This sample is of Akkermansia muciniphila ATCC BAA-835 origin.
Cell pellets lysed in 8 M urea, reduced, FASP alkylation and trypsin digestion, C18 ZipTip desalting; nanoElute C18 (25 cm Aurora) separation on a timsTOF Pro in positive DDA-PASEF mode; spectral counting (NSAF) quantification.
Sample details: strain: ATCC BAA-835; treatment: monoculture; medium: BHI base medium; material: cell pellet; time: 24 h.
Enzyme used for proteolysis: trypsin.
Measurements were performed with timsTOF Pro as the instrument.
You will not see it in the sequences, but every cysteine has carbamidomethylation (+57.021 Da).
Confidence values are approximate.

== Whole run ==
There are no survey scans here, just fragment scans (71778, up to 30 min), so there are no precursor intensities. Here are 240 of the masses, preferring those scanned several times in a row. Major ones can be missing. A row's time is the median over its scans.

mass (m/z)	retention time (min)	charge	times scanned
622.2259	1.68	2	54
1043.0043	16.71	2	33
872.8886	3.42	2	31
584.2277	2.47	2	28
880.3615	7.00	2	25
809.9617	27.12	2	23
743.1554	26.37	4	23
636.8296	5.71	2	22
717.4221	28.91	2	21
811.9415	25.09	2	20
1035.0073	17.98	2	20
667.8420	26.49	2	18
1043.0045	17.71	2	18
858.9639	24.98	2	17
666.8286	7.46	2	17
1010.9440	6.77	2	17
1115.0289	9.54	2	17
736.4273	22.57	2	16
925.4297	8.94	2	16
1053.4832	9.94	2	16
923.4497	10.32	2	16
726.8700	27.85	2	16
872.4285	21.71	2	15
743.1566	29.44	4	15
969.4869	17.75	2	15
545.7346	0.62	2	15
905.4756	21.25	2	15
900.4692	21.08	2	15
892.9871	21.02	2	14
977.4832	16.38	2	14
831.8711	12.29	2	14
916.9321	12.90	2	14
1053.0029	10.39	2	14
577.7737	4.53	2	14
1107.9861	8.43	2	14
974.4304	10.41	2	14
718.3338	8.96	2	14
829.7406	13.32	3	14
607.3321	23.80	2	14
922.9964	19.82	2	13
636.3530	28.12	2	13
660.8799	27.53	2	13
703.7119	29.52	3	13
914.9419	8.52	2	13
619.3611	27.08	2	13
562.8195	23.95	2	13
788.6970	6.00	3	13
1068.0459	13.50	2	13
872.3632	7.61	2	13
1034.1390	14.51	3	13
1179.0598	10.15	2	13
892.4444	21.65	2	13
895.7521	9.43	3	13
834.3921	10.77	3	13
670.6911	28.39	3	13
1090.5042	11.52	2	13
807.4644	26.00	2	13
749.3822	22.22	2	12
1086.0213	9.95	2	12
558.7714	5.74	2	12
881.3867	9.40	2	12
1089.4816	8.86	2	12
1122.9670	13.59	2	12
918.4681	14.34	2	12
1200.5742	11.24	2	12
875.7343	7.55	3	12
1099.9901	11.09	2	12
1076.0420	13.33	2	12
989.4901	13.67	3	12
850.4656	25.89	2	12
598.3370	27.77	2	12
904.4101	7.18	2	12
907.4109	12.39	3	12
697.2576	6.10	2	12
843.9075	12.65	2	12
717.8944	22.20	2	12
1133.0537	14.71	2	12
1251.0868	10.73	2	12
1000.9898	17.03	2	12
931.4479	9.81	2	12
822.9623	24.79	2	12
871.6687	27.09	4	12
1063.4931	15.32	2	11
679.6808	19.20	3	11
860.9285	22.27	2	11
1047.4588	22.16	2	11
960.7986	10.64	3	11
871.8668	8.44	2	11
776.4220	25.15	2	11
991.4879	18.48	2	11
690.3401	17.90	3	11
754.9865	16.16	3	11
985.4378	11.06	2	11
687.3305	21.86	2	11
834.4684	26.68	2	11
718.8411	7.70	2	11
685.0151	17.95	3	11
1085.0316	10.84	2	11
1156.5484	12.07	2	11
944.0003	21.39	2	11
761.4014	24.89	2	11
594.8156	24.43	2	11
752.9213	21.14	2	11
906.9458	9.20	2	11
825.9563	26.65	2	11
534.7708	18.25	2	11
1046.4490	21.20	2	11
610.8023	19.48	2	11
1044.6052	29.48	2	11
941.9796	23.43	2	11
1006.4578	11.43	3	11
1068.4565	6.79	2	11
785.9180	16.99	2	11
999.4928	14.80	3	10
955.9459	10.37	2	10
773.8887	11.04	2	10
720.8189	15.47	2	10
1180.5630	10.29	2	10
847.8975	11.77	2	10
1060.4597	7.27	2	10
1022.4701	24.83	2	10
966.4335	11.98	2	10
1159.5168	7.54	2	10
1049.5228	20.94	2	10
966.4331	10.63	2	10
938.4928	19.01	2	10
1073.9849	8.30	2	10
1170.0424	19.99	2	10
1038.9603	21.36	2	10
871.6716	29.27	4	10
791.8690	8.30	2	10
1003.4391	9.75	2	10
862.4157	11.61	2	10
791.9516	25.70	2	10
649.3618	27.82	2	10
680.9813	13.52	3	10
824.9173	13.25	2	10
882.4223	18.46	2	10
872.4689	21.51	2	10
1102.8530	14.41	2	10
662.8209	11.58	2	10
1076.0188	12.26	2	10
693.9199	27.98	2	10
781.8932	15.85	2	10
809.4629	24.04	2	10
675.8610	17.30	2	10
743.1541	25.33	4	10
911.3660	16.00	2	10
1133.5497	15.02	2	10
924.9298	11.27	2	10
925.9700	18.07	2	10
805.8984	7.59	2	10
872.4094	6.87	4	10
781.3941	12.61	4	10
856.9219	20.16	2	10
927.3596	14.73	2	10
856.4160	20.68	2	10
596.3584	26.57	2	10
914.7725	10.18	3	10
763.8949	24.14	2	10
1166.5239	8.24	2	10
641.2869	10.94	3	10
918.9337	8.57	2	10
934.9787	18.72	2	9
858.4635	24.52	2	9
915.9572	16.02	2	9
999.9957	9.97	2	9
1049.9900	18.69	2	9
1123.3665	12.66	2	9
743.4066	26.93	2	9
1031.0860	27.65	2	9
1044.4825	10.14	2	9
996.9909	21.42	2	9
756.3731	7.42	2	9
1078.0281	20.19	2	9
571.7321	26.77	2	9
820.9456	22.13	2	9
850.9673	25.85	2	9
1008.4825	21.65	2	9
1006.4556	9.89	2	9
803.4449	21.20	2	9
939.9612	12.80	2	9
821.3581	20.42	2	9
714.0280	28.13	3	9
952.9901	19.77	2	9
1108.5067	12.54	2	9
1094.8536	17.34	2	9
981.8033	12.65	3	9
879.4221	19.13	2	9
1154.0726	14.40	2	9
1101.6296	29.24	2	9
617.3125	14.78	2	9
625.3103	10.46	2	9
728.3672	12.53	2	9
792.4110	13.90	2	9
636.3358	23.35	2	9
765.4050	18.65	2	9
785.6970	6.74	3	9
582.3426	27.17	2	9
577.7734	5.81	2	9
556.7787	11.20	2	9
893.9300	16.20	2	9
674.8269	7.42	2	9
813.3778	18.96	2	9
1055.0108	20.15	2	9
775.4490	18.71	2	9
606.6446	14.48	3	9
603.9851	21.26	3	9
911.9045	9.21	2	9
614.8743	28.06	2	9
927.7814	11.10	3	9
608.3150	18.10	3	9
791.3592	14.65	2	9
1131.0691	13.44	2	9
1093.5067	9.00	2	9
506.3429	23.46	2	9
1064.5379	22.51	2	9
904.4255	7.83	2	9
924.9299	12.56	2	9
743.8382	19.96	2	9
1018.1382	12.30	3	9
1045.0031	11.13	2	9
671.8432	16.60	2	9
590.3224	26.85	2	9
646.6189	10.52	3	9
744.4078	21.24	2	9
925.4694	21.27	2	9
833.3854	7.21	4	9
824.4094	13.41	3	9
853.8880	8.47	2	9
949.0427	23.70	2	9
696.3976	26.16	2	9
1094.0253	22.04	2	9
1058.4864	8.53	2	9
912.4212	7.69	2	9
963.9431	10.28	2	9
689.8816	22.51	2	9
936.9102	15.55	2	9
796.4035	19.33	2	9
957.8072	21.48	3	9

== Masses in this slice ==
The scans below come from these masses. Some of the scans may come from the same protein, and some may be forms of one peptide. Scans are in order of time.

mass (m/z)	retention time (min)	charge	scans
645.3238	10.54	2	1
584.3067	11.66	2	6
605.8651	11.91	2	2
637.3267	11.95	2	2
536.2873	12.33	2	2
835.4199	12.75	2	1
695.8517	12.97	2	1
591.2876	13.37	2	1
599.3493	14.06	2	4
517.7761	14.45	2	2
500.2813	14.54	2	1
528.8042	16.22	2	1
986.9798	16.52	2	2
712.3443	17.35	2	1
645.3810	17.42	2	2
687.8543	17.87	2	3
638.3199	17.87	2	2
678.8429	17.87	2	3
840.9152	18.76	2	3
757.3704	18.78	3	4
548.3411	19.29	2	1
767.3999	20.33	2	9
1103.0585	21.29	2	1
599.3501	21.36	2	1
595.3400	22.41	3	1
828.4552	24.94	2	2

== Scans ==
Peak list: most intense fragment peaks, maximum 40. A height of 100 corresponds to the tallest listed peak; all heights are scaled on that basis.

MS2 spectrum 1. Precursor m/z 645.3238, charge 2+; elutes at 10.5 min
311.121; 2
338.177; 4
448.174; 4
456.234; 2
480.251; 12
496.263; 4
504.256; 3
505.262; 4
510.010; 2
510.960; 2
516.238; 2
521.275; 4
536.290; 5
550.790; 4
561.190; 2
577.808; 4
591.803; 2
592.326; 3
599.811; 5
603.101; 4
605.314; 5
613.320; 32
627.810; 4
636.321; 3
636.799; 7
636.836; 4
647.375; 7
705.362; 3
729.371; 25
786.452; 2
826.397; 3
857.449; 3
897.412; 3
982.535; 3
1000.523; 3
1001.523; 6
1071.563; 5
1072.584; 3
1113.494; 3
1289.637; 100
Matched peaks: 1289.637 = precursor, 613.320 = precursor-CH4SO^2, 729.371 = y6, 636.799 = precursor-NH3^2, 536.290 = y10^2, 1071.563 = y10, 448.174 = b5, 521.275 = y4, 897.412 = b9, 636.321 = precursor-H2O^2, 504.256 = y4-NH3, 592.326 = y5, 705.362 = b8-CH4SO, 1000.523 = y9, 982.535 = y9-H2O
Top hit: AM(ox)AGTLHAQFAR - very strong

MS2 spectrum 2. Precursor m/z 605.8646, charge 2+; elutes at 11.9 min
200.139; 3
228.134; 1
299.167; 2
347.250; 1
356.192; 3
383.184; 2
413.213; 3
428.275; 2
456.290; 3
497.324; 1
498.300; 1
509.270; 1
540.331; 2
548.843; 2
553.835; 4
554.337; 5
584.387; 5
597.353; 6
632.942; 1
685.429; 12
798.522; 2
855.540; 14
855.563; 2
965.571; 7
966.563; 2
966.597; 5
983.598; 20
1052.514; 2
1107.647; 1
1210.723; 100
Matched peaks: 1210.723 = precursor, 983.598 = y8, 965.571 = b8, 597.353 = precursor-NH3^2, 200.139 = a2, 548.843 = y9^2, 540.331 = y9-NH3^2, 966.563 = y8-NH3, 228.134 = b2
Top hit: NLNERPIKVK - moderate

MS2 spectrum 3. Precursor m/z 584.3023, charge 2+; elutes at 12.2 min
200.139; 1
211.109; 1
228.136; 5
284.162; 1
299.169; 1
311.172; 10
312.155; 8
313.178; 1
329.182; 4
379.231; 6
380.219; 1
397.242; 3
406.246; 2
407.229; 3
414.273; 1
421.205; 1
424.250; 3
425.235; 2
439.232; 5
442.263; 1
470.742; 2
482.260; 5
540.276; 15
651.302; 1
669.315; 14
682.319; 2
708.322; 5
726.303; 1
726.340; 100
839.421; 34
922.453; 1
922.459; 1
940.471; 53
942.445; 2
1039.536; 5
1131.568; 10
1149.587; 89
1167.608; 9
Matched peaks: 726.340 = y6, 940.471 = y8, 839.421 = y7, 540.276 = y4, 669.315 = y5, 311.172 = b3-H2O, 312.155 = b3-NH3, 708.322 = y6-H2O, 228.136 = b2, 1039.536 = y9, 439.232 = y3, 482.260 = b5-NH3, 329.182 = b3, 424.250 = b4-H2O, 425.235 = b4-NH3, 470.742 = y8^2, 414.273 = a4, 442.263 = b4, 200.139 = a2, 922.459 = y8-H2O, 651.302 = y5-H2O, 211.109 = b2-NH3
Top hit: QVTLGETTYR - very strong

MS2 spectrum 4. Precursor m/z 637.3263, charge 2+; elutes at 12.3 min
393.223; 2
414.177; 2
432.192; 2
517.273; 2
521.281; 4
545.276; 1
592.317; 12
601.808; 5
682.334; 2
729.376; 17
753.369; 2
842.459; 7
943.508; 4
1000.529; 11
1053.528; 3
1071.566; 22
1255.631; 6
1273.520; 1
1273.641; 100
Compared with scan 1, this peptide measures about 16.00 Da lighter. Shared peaks include scan 1's y4, y5, y6, y9 and y10.
Matched peaks: 1273.641 = precursor, 1071.566 = y10, 729.376 = y6, 592.317 = y5, 1000.529 = y9, 842.459 = y7, 601.808 = y11^2, 943.508 = y8, 521.281 = y4, 393.223 = y3, 682.334 = b7, 414.177 = b5-H2O, 753.369 = b8, 432.192 = b5, 545.276 = b6
Top hit: AMAGTLHAQFAR - very strong

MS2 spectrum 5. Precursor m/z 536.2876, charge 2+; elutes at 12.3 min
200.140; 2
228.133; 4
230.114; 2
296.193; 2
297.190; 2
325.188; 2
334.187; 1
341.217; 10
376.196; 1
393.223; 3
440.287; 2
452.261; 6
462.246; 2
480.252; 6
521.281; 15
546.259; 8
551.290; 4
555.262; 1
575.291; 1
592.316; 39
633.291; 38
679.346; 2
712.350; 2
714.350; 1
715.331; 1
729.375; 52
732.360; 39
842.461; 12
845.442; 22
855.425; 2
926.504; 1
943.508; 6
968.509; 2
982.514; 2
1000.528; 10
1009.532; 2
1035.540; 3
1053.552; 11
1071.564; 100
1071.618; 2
Against scan 4, the neutral mass is about 202.08 Da lighter. Recurring here: that scan's y3, y4, y5, y6, y7, y8 and y9. Moved by the same mass: that scan's b5 to 230.114 (b3 here), b7 to 480.252 (b5 here), b8 to 551.290 (b6 here).
Matched peaks: 1071.564 = precursor, 729.375 = y6, 592.316 = y5, 521.281 = y4, 842.461 = y7, 1000.528 = y9, 452.261 = a5, 943.508 = y8, 480.252 = b5, 551.290 = b6, 393.223 = y3, 679.346 = b7, 462.246 = b5-H2O, 712.350 = y6-NH3, 982.514 = y9-H2O, 230.114 = b3, 325.188 = b4-H2O, 575.291 = y5-NH3, 376.196 = y3-NH3
Top hit: AGTLHAQFAR - very strong

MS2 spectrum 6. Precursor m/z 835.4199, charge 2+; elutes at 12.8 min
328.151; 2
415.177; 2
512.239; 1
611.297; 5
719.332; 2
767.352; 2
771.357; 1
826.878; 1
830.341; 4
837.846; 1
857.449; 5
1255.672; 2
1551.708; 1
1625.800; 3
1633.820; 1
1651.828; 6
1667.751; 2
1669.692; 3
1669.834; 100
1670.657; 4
Matched peaks: 1669.834 = precursor, 857.449 = y8, 611.297 = b6, 1255.672 = y12, 415.177 = b4, 328.151 = b3, 512.239 = b5
Top hit: PETSPVTTPEQVAASR - strong

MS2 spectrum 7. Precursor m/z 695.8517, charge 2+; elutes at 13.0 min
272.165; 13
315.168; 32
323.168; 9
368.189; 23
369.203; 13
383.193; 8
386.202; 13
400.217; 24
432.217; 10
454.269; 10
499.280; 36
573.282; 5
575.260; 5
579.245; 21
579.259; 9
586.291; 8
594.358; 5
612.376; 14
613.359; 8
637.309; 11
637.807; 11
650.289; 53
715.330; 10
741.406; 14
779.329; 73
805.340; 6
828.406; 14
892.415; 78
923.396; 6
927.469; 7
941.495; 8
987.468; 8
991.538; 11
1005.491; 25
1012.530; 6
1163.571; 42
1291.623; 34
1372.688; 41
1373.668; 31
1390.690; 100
Matched peaks: 1390.690 = precursor, 892.415 = y7, 779.329 = y6, 650.289 = y5, 1163.571 = y10, 499.280 = b5, 1291.623 = y11, 315.168 = b3, 1005.491 = y8, 400.217 = internal-QSAL, 368.189 = b4-H2O, 741.406 = b7, 612.376 = b6, 386.202 = b4, 637.807 = y11-NH3^2, 637.309 = y11-H2O^2, 432.217 = y3, 715.330 = y6-CH4SO, 579.259 = y4, 586.291 = y5-CH4SO, 941.495 = b9-H2O, 987.468 = y8-H2O, 1012.530 = y9-CH4SO, 573.282 = y10-H2O^2, 594.358 = b6-H2O
Top hit: VQSALLEAM(ox)QER - very strong

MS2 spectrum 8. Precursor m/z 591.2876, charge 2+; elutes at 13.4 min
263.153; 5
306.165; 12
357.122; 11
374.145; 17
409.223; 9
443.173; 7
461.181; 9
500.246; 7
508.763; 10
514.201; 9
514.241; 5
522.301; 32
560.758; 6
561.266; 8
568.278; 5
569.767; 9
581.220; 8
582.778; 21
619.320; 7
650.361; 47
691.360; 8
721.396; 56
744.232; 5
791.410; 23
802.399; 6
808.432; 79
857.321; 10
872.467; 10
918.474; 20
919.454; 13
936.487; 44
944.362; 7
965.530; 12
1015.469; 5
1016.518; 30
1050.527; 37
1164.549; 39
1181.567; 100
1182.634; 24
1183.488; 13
Matched peaks: 1181.567 = precursor, 808.432 = y7, 721.396 = y6, 650.361 = y5, 936.487 = y8, 1050.527 = y9, 522.301 = y4, 791.410 = y7-NH3, 582.778 = precursor-NH3^2, 918.474 = y8-H2O, 374.145 = b3, 919.454 = y8-NH3, 357.122 = b3-NH3, 409.223 = y3, 461.181 = b4, 514.201 = b5-H2O, 443.173 = b4-H2O
Top hit: MNQSAQLFSR - very strong

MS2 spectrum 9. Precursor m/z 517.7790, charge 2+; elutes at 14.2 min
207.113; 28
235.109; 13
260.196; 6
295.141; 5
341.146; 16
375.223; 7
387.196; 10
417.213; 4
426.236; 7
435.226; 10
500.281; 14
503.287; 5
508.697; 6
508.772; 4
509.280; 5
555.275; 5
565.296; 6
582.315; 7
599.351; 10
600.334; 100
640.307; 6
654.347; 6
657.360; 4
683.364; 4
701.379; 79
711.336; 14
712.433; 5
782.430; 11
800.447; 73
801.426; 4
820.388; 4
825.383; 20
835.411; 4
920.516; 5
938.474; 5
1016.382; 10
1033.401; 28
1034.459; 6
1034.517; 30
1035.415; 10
Matched peaks: 600.334 = y5, 701.379 = y6, 800.447 = y7, 207.113 = a2, 341.146 = internal-PQD, 235.109 = b2, 782.430 = y7-H2O, 435.226 = b4, 375.223 = y3, 426.236 = internal-VTPQ, 582.315 = y5-H2O, 260.196 = y2, 503.287 = y4, 683.364 = y6-H2O, 508.772 = precursor-H2O^2, 417.213 = b4-H2O
Top hit: SFVTPQDIK - very strong

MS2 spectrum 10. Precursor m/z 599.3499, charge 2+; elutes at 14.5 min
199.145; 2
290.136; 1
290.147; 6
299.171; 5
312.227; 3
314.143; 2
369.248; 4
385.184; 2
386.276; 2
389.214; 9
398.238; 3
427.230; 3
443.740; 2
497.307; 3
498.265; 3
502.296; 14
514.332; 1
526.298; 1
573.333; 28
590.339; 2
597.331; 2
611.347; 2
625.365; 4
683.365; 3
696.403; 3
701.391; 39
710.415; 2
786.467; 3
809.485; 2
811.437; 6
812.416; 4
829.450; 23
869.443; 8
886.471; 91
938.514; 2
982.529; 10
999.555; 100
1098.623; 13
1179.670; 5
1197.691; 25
Matched peaks: 999.555 = y9, 886.471 = y8, 701.391 = y6, 573.333 = y5, 1197.691 = precursor, 829.450 = y7, 502.296 = y4, 1098.623 = y10, 982.529 = y9-NH3, 389.214 = y3, 869.443 = y8-NH3, 290.147 = y2, 811.437 = y7-H2O, 299.171 = internal-IGQ, 369.248 = b4, 812.416 = y7-NH3, 625.365 = b6, 312.227 = b3, 696.403 = b7, 497.307 = b5, 427.230 = internal-IGQQ, 398.238 = internal-VIGQ, 809.485 = b8, 590.339 = precursor-H2O^2, 443.740 = y8^2, 199.145 = b2, 314.143 = internal-GQQ, 385.184 = internal-GQQA
Top hit: VVIGQQALVDR - very strong

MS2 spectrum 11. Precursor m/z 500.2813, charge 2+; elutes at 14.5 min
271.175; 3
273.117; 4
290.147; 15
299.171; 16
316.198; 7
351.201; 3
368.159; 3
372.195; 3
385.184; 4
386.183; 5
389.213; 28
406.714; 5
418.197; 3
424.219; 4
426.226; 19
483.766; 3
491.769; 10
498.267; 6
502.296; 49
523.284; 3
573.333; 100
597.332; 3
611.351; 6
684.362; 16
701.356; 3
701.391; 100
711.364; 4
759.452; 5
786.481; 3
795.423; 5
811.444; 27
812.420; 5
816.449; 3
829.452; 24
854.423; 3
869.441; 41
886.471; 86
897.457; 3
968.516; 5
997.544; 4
Compared with scan 10, this peptide measures about 198.14 Da lighter. Shared peaks include scan 10's y2, y3, y4, y5, y6, y7 and y8. Shifted by that mass: scan 10's b5 to 299.171 (b3 here), b7 to 498.267 (b5 here), b8 to 611.351 (b6 here).
Matched peaks: 701.391 = y6, 573.333 = y5, 886.471 = y8, 502.296 = y4, 869.441 = y8-NH3, 389.213 = y3, 811.444 = y7-H2O, 829.452 = y7, 299.171 = b3, 684.362 = y6-NH3, 290.147 = y2, 491.769 = precursor-NH3^2, 611.351 = b6, 498.267 = b5, 406.714 = y7-NH3^2, 812.420 = y7-NH3, 273.117 = y2-NH3, 385.184 = internal-GQQA, 351.201 = y6^2, 271.175 = a3
Top hit: IGQQALVDR - very strong

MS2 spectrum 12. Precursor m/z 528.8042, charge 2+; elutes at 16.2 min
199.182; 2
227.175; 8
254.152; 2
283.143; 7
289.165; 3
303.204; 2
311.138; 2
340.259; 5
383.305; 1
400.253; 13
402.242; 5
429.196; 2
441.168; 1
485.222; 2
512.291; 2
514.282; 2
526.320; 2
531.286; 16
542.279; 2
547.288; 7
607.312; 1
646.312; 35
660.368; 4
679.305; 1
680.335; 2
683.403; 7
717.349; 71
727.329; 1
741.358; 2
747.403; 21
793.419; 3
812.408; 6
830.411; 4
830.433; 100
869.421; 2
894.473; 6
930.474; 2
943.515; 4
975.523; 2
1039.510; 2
Matched peaks: 830.433 = y7, 717.349 = y6, 646.312 = y5, 531.286 = y4, 227.175 = b2, 340.259 = b3, 402.242 = y3, 943.515 = y8, 289.165 = y2, 429.196 = internal-LADE, 526.320 = b5, 199.182 = a2
Top hit: LILADEINR - very strong

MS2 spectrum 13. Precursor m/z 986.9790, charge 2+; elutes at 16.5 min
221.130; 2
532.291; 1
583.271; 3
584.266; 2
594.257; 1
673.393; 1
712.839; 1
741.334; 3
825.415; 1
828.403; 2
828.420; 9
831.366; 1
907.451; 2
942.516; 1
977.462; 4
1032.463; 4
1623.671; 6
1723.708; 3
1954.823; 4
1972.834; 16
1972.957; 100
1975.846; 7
Matched peaks: 1972.957 = precursor, 828.420 = y7, 1032.463 = b9, 741.334 = b7, 583.271 = b5
Top hit: PIDQEGTYQLPEAQLDR - strong

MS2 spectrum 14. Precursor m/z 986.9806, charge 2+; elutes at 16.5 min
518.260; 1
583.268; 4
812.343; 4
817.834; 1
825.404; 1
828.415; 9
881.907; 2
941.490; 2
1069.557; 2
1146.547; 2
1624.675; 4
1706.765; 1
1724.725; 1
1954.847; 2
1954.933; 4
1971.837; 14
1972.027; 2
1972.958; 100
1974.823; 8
Matched peaks: 1972.958 = precursor, 828.415 = y7, 583.268 = b5, 941.490 = y8, 881.907 = y15^2, 1069.557 = y9
Top hit: PIDQEGTYQLPEAQLDR - strong

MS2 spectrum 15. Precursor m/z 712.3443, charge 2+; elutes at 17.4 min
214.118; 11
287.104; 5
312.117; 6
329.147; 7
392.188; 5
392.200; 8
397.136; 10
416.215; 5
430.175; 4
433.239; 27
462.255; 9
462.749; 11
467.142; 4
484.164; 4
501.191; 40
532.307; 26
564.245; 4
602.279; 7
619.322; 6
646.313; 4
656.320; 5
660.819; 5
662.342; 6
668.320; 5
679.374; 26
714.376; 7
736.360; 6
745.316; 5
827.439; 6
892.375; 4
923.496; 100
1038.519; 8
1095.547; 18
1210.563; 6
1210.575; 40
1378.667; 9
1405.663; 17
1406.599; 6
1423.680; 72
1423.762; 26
Matched peaks: 923.496 = y8, 1423.680 = precursor, 1210.575 = y11, 501.191 = b5, 433.239 = y4, 679.374 = y6, 532.307 = y5, 1095.547 = y10, 214.118 = b2, 462.255 = y8^2, 1038.519 = y9, 329.147 = b3, 312.117 = b3-NH3, 619.322 = internal-PFFVQ, 662.342 = y6-NH3, 416.215 = y4-NH3, 745.316 = b7, 646.313 = y12-H2O^2, 484.164 = b5-NH3, 892.375 = b8
Top hit: NVDGDPFFVQSAK - very strong

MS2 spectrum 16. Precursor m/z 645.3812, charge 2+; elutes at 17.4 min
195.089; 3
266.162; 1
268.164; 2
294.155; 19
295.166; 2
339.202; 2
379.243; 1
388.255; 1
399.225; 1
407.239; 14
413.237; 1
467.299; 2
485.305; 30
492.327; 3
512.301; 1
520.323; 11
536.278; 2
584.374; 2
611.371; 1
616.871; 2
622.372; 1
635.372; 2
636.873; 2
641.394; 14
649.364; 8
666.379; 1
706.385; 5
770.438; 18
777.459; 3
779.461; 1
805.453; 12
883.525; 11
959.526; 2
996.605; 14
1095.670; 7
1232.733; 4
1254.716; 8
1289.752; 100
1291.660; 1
Matched peaks: 1289.752 = precursor, 485.305 = y5, 294.155 = b3, 770.438 = y8, 641.394 = y7, 996.605 = y10, 407.239 = b4, 805.453 = b8, 883.525 = y9, 520.323 = b5, 649.364 = b6, 1095.670 = y11, 706.385 = b7, 1232.733 = y12, 777.459 = a8, 195.089 = b2, 492.327 = a5, 339.202 = internal-PGLA, 268.164 = internal-PGL, 616.871 = y12^2, 584.374 = y6, 959.526 = b10, 379.243 = a4, 388.255 = y4, 266.162 = a3, 399.225 = internal-LEGV, 413.237 = internal-LLEG
Top hit: GHVLLEGVPGLAK - very strong

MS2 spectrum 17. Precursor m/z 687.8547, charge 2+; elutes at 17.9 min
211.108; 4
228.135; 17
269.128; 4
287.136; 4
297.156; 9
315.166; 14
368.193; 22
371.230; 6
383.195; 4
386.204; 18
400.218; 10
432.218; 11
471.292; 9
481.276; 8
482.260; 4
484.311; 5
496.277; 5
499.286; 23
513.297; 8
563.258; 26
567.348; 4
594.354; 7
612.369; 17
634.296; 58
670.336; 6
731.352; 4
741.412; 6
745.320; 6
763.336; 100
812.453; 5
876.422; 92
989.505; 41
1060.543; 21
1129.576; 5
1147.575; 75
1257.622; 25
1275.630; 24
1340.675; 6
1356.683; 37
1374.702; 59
Relative to scan 7, this peptide measures about 15.99 Da lighter. Shared peaks include scan 7's b3, b4, b5, b6, b7 and y3. Moved by the same mass: scan 7's y4 to 563.258, y5 to 634.296, y6 to 763.336, y7 to 876.422, y8 to 989.505.
Matched peaks: 763.336 = y6, 876.422 = y7, 1147.575 = y10, 1374.702 = precursor, 634.296 = y5, 989.505 = y8, 563.258 = y4, 1257.622 = y11-H2O, 1275.630 = y11, 499.286 = b5, 368.193 = b4-H2O, 1060.543 = y9, 386.204 = b4, 612.369 = b6, 228.135 = b2, 315.166 = b3, 432.218 = y3, 400.218 = internal-QSAL, 297.156 = b3-H2O, 471.292 = a5, 481.276 = b5-H2O, 594.354 = b6-H2O, 741.412 = b7, 745.320 = y6-H2O, 812.453 = b8, 482.260 = b5-NH3, 287.136 = y2-NH3, 211.108 = b2-NH3
Top hit: VQSALLEAMQER - very strong

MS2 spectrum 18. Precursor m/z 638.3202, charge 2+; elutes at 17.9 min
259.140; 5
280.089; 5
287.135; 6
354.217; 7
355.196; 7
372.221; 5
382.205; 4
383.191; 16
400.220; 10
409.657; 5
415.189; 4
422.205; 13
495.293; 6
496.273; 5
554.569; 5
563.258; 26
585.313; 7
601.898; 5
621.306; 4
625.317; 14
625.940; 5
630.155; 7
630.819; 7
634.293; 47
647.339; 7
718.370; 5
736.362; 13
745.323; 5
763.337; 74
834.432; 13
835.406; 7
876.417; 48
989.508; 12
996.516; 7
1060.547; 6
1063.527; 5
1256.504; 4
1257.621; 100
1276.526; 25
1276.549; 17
Compared with scan 17, this peptide measures about 99.07 Da lighter. Recurring here: that scan's y4, y5, y6, y7, y8 and y9. Shifted by that mass: scan 17's b4 to 287.135 (b3 here), b5 to 400.220 (b4 here).
Matched peaks: 763.337 = y6, 876.417 = y7, 634.293 = y5, 563.258 = y4, 383.191 = b4-NH3, 625.317 = b6-NH3, 989.508 = y8, 400.220 = b4, 287.135 = b3, 1060.547 = y9, 495.293 = b5-H2O, 496.273 = b5-NH3, 259.140 = a3, 745.323 = y6-H2O, 372.221 = a4, 415.189 = y3-NH3, 382.205 = b4-H2O
Top hit: QSALLEAMQER - very strong

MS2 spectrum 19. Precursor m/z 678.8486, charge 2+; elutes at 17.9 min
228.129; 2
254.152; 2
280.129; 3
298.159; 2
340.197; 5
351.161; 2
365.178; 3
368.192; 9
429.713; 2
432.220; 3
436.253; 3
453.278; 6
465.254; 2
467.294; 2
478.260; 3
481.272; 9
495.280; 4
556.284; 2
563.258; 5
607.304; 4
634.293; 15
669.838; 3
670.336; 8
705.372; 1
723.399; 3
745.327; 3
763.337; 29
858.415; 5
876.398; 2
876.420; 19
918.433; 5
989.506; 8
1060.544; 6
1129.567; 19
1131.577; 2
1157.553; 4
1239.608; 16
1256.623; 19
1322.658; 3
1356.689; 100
Compared with scan 17, this peptide measures about 18.01 Da lighter. Recurring here: scan 17's y3, y4, y5, y6, y7, y8 and y9. Shifted by that mass: scan 17's b4 to 368.192, b5 to 481.272, b7 to 723.399, y10 to 1129.567.
Matched peaks: 1356.689 = precursor, 763.337 = y6, 1129.567 = y10, 876.420 = y7, 1239.608 = y11-H2O, 634.293 = y5, 368.192 = b4, 481.272 = b5, 989.506 = y8, 670.336 = precursor-NH3^2, 453.278 = a5, 1060.544 = y9, 563.258 = y4, 340.197 = a4, 858.415 = y7-H2O, 432.220 = y3, 745.327 = y6-H2O, 669.838 = precursor-H2O^2, 280.129 = b3-NH3, 723.399 = b7, 351.161 = b4-NH3, 556.284 = y10-H2O^2, 429.713 = y7-H2O^2
Top hit: VQS(-h2o)ALLEAMQER - strong

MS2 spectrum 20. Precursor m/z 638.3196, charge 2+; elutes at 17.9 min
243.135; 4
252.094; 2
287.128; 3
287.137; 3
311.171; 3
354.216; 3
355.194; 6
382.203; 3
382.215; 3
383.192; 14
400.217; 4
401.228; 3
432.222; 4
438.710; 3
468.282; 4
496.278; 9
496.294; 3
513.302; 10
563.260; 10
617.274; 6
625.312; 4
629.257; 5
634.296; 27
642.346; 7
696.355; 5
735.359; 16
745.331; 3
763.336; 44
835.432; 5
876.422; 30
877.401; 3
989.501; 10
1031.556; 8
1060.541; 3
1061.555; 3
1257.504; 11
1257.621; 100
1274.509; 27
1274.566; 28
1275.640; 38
The same precursor as scan 18 and at about the same time. Recurring here: that scan's b3, b4, y4, y5, y6, y7, y8 and y9.
Matched peaks: 763.336 = y6, 1275.640 = precursor, 876.422 = y7, 634.296 = y5, 383.192 = b4-NH3, 563.260 = y4, 513.302 = b5, 989.501 = y8, 496.278 = b5-NH3, 642.346 = b6, 617.274 = y5-NH3, 696.355 = b7-NH3, 400.217 = b4, 432.222 = y3, 625.312 = b6-NH3, 243.135 = internal-LE, 382.203 = b4-H2O, 745.331 = y6-H2O, 287.137 = b3, 1060.541 = y9, 438.710 = y7^2
Top hit: QSALLEAMQER - very strong

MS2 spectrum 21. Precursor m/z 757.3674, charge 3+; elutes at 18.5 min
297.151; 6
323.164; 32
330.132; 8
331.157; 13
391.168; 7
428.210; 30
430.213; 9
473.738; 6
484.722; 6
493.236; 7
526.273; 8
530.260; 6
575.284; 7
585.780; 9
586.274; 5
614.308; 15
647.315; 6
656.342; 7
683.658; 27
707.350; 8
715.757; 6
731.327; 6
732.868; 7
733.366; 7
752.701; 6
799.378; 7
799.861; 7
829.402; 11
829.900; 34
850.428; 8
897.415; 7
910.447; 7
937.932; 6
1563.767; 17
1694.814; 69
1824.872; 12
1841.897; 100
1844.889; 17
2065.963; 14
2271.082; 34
Matched peaks: no ion series assigned
Top hit: unassigned

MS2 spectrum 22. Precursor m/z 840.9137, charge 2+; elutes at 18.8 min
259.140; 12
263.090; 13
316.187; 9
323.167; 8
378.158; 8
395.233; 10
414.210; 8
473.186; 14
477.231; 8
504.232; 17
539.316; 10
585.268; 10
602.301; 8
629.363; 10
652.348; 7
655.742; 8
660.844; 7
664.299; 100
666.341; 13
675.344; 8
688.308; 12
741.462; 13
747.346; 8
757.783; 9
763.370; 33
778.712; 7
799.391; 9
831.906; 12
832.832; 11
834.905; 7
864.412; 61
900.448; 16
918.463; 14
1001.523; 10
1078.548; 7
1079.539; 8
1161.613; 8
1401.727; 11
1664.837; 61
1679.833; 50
Matched peaks: 664.299 = y5, 864.412 = y7, 763.370 = y6, 900.448 = b8-H2O, 918.463 = b8, 831.906 = precursor-H2O^2, 585.268 = b5-H2O, 799.391 = b7-H2O, 316.187 = internal-TLT, 1078.548 = y9
Top hit: EMTQLTLTVPYNDR - weak or EMTQLTITVPYNDR - weak
These differ only by I and L, which have the same mass.

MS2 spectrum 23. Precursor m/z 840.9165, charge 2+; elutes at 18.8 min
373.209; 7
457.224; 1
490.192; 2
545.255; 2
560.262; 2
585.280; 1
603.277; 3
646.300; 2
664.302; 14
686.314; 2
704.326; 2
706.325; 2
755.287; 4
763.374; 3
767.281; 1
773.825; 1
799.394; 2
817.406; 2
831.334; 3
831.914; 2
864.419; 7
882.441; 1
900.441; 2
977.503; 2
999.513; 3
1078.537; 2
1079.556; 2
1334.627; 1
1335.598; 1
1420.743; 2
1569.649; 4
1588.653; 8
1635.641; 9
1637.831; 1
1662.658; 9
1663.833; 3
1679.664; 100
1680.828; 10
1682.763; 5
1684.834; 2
Matched peaks: 664.302 = y5, 1680.828 = precursor, 864.419 = y7, 763.374 = y6, 999.513 = b9-H2O, 603.277 = b5, 646.300 = y5-H2O, 831.914 = precursor-H2O^2, 977.503 = y8, 1078.537 = y9, 900.441 = b8-H2O, 490.192 = b4, 704.326 = b6, 799.394 = b7-H2O, 817.406 = b7, 686.314 = b6-H2O, 1420.743 = y12
Top hit: EMTQLTLTVPYNDR - weak or EMTQLTITVPYNDR - weak
These differ only by I and L, which have the same mass.

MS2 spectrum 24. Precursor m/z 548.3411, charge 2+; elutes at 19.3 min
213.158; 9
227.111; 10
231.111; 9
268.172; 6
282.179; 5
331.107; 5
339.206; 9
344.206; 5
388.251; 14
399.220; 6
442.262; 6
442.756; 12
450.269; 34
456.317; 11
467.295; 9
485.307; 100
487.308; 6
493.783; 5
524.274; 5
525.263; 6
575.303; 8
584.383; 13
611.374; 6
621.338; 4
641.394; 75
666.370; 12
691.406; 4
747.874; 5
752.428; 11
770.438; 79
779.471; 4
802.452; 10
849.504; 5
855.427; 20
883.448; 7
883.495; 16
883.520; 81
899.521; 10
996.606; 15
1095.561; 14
Compared with scan 16, this peptide measures about 194.08 Da lighter. The peaks in common include that scan's y4, y5, y6, y7, y8, y9 and y10. Moved by the same mass: that scan's b4 to 213.158 (b2 here), b8 to 611.374 (b6 here).
Matched peaks: 485.307 = y5, 883.520 = y9, 770.438 = y8, 641.394 = y7, 996.606 = y10, 388.251 = y4, 584.383 = y6, 752.428 = y8-H2O, 213.158 = b2, 399.220 = internal-LEGV, 611.374 = b6, 442.262 = y9^2
Top hit: VLLEGVPGLAK - very strong

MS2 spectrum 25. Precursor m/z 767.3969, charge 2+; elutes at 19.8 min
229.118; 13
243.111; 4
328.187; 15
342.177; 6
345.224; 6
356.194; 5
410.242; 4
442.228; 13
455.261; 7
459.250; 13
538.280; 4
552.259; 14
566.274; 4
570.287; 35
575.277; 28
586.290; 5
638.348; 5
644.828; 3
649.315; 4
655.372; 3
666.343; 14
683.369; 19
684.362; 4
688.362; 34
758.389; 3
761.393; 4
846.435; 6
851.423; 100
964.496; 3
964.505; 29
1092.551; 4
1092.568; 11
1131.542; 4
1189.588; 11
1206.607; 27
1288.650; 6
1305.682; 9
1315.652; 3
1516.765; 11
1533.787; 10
Matched peaks: 851.423 = y7, 570.287 = b5, 688.362 = y6, 964.505 = y8, 575.277 = y5, 1206.607 = y10, 683.369 = b6, 328.187 = b3, 666.343 = b6-NH3, 229.118 = b2, 442.228 = b4, 1092.568 = y9, 1533.787 = precursor, 1305.682 = y11, 455.261 = internal-LVNQ, 345.224 = y3, 342.177 = internal-VNQ, 1288.650 = y11-NH3, 846.435 = b7, 356.194 = internal-NQI, 655.372 = a6, 758.389 = precursor-H2O^2, 644.828 = y11-NH3^2
Top hit: DLVNQIYIDDAVR - very strong

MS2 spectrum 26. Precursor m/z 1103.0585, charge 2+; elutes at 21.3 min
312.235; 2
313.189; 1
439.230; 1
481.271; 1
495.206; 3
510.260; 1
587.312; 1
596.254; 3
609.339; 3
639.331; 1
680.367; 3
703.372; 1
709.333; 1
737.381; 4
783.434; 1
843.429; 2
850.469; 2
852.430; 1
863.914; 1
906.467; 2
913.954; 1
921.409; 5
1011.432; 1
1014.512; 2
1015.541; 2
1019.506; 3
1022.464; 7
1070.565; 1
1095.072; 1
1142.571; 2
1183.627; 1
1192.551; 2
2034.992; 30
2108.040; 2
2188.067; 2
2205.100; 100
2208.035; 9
Matched peaks: 2205.100 = precursor, 2034.992 = y19, 1022.464 = y9, 921.409 = y8, 737.381 = b8, 495.206 = y4, 609.339 = b7, 596.254 = y5, 1192.551 = y11, 850.469 = b9, 709.333 = y6, 481.271 = b6, 1183.627 = b12, 1070.565 = b11, 439.230 = internal-PGGVQ
Top hit: VAPGGVQQLYGITPDLTCMGK - very strong

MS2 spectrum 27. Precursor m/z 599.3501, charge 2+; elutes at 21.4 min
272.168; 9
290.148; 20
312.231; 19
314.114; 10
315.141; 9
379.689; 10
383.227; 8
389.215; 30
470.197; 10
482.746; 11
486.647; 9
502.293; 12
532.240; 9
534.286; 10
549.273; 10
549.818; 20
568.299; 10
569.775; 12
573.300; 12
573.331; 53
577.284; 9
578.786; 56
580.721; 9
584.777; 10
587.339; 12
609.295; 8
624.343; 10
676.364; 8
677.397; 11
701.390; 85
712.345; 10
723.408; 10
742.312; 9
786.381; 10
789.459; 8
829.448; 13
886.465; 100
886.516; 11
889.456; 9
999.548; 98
The same precursor as scan 10, but 7 min later. The peaks in common include scan 10's y2, y3, y4, y5, y6, y7, y8 and y9.
Matched peaks: 886.465 = y8, 999.548 = y9, 701.390 = y6, 573.331 = y5, 389.215 = y3, 549.818 = y10^2, 290.148 = y2, 312.231 = b3, 829.448 = y7, 502.293 = y4
Top hit: VVIGQQALVDR - very strong

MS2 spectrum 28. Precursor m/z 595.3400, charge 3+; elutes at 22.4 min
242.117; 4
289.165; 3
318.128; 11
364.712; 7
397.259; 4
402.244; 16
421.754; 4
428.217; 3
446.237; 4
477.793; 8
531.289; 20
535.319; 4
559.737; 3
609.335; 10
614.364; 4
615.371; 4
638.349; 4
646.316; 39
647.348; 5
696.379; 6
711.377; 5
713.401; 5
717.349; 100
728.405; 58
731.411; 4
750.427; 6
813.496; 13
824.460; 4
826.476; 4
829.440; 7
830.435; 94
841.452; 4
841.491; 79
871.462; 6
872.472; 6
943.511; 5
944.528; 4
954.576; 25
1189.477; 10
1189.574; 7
Against scan 12, the neutral mass is about 727.40 Da heavier. Recurring here: scan 12's y2, y3, y4, y5, y6, y7 and y8. Moved by the same mass: that scan's b2 to 954.576 (b9 here).
Matched peaks: 717.349 = y6, 830.435 = y7, 841.491 = b8, 728.405 = b7, 646.316 = y5, 954.576 = b9, 531.289 = y4, 402.244 = y3, 813.496 = a8, 477.793 = b9^2, 364.712 = b7^2, 711.377 = b7-NH3, 943.511 = y8, 446.237 = internal-IFAN, 614.364 = b6, 824.460 = b8-NH3, 289.165 = y2
Top hit: KGPIFANLILADEINR - very strong

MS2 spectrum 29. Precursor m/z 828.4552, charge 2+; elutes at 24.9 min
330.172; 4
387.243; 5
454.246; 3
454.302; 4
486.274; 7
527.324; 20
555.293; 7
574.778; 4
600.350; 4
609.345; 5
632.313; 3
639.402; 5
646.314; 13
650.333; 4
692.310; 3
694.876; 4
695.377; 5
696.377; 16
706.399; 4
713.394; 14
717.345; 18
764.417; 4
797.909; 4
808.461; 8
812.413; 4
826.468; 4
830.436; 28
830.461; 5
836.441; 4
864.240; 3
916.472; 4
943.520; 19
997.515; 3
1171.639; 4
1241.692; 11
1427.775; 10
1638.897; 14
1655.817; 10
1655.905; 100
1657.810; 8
Compared with scan 28, the neutral mass is about 128.10 Da lighter. Recurring here: scan 28's y5, y6, y7 and y8. Shifted by that mass: that scan's b6 to 486.274 (b5 here), b8 to 713.394 (b7 here), b9 to 826.468 (b8 here).
Matched peaks: 1655.905 = precursor, 830.436 = y7, 943.520 = y8, 717.345 = y6, 696.377 = b7-NH3, 713.394 = b7, 646.314 = y5, 1241.692 = y11, 808.461 = b8-H2O, 486.274 = b5, 695.377 = b7-H2O, 454.302 = internal-NLIL, 694.876 = y12^2, 812.413 = y7-H2O, 826.468 = b8
Top hit: GPIFANLILADEINR - very strong

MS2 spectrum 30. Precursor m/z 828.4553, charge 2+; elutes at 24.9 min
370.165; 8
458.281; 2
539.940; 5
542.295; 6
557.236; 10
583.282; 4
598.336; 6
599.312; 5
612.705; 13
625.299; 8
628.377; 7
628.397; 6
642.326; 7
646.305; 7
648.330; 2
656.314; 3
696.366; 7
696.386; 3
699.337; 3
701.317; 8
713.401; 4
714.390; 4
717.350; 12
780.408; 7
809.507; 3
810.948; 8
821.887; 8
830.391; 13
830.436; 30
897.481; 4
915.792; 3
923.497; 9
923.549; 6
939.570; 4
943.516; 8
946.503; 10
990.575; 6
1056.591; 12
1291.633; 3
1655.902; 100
Same precursor as scan 29 and at about the same time. Recurring here: scan 29's b7, y5, y6, y7 and y8.
Matched peaks: 1655.902 = precursor, 830.436 = y7, 717.350 = y6, 1056.591 = y9, 943.516 = y8, 646.305 = y5, 696.366 = b7-NH3, 583.282 = b6-NH3, 713.401 = b7, 939.570 = b9, 699.337 = y6-H2O
Top hit: GPIFANLILADEINR - strong

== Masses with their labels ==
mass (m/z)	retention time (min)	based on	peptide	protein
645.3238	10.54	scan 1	AM(ox)AGTLHAQFAR	ATPase associated with various cellular activities AAA_3 (B2UMP3)
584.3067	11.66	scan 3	QVTLGETTYR	ATPase associated with various cellular activities AAA_3 (B2UMP3)
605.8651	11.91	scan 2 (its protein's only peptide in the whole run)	NLNERPIKVK (uncertain)	site-specific DNA-methyltransferase (adenine-specific) (A0AAP8NP94), if the peptide is right (rests on one peptide)
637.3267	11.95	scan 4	AMAGTLHAQFAR	ATPase associated with various cellular activities AAA_3 (B2UMP3)
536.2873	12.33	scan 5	AGTLHAQFAR	ATPase associated with various cellular activities AAA_3 (B2UMP3)
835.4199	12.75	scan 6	PETSPVTTPEQVAASR	ATPase associated with various cellular activities AAA_3 (B2UMP3)
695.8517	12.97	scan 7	VQSALLEAM(ox)QER	ATPase associated with various cellular activities AAA_3 (B2UMP3)
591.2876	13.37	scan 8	MNQSAQLFSR	hemL
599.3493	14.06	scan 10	VVIGQQALVDR	ATPase associated with various cellular activities AAA_3 (B2UMP3)
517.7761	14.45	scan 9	SFVTPQDIK	ATPase associated with various cellular activities AAA_3 (B2UMP3)
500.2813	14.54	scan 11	IGQQALVDR	ATPase associated with various cellular activities AAA_3 (B2UMP3)
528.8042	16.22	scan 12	LILADEINR	ATPase associated with various cellular activities AAA_3 (B2UMP3)
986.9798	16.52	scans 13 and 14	PIDQEGTYQLPEAQLDR	ATPase associated with various cellular activities AAA_3 (B2UMP3)
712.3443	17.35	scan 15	NVDGDPFFVQSAK	hemL
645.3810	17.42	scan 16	GHVLLEGVPGLAK	ATPase associated with various cellular activities AAA_3 (B2UMP3)
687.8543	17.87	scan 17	VQSALLEAMQER	ATPase associated with various cellular activities AAA_3 (B2UMP3)
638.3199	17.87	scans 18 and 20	QSALLEAMQER	ATPase associated with various cellular activities AAA_3 (B2UMP3)
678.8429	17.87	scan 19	VQS(-h2o)ALLEAMQER	ATPase associated with various cellular activities AAA_3 (B2UMP3)
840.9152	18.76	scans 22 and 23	EMTQLTLTVPYNDR (I or L uncertain)	hemL
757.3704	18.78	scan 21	unknown	-
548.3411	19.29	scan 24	VLLEGVPGLAK	ATPase associated with various cellular activities AAA_3 (B2UMP3)
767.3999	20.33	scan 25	DLVNQIYIDDAVR	ATPase associated with various cellular activities AAA_3 (B2UMP3)
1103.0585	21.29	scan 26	VAPGGVQQLYGITPDLTCMGK	hemL
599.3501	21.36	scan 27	VVIGQQALVDR	ATPase associated with various cellular activities AAA_3 (B2UMP3)
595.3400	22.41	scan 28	KGPIFANLILADEINR	ATPase associated with various cellular activities AAA_3 (B2UMP3)
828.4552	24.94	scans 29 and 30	GPIFANLILADEINR	ATPase associated with various cellular activities AAA_3 (B2UMP3)

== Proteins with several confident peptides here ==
- Scans 1, 3, 4, 5, 6, 7, 9, 10, 11, 12, 13, 14, 16, 17, 18, 19, 20, 24, 25, 27, 28, 29 and 30: 16 peptides of ATPase associated with various cellular activities AAA_3 (Amuc_1781, B2UMP3). These scans cover residues 27-37, 46-58, 64-75, 104-119, 124-145, 158-174, 203-231 and 281-289 of its 327 residues.
- Scans 8, 15, 22, 23 and 26: 4 peptides of Glutamate-1-semialdehyde 2,1-aminomutase (hemL, B2UNE3). These scans cover residues 1-10, 28-40, 171-184 and 245-265 of its 426 residues.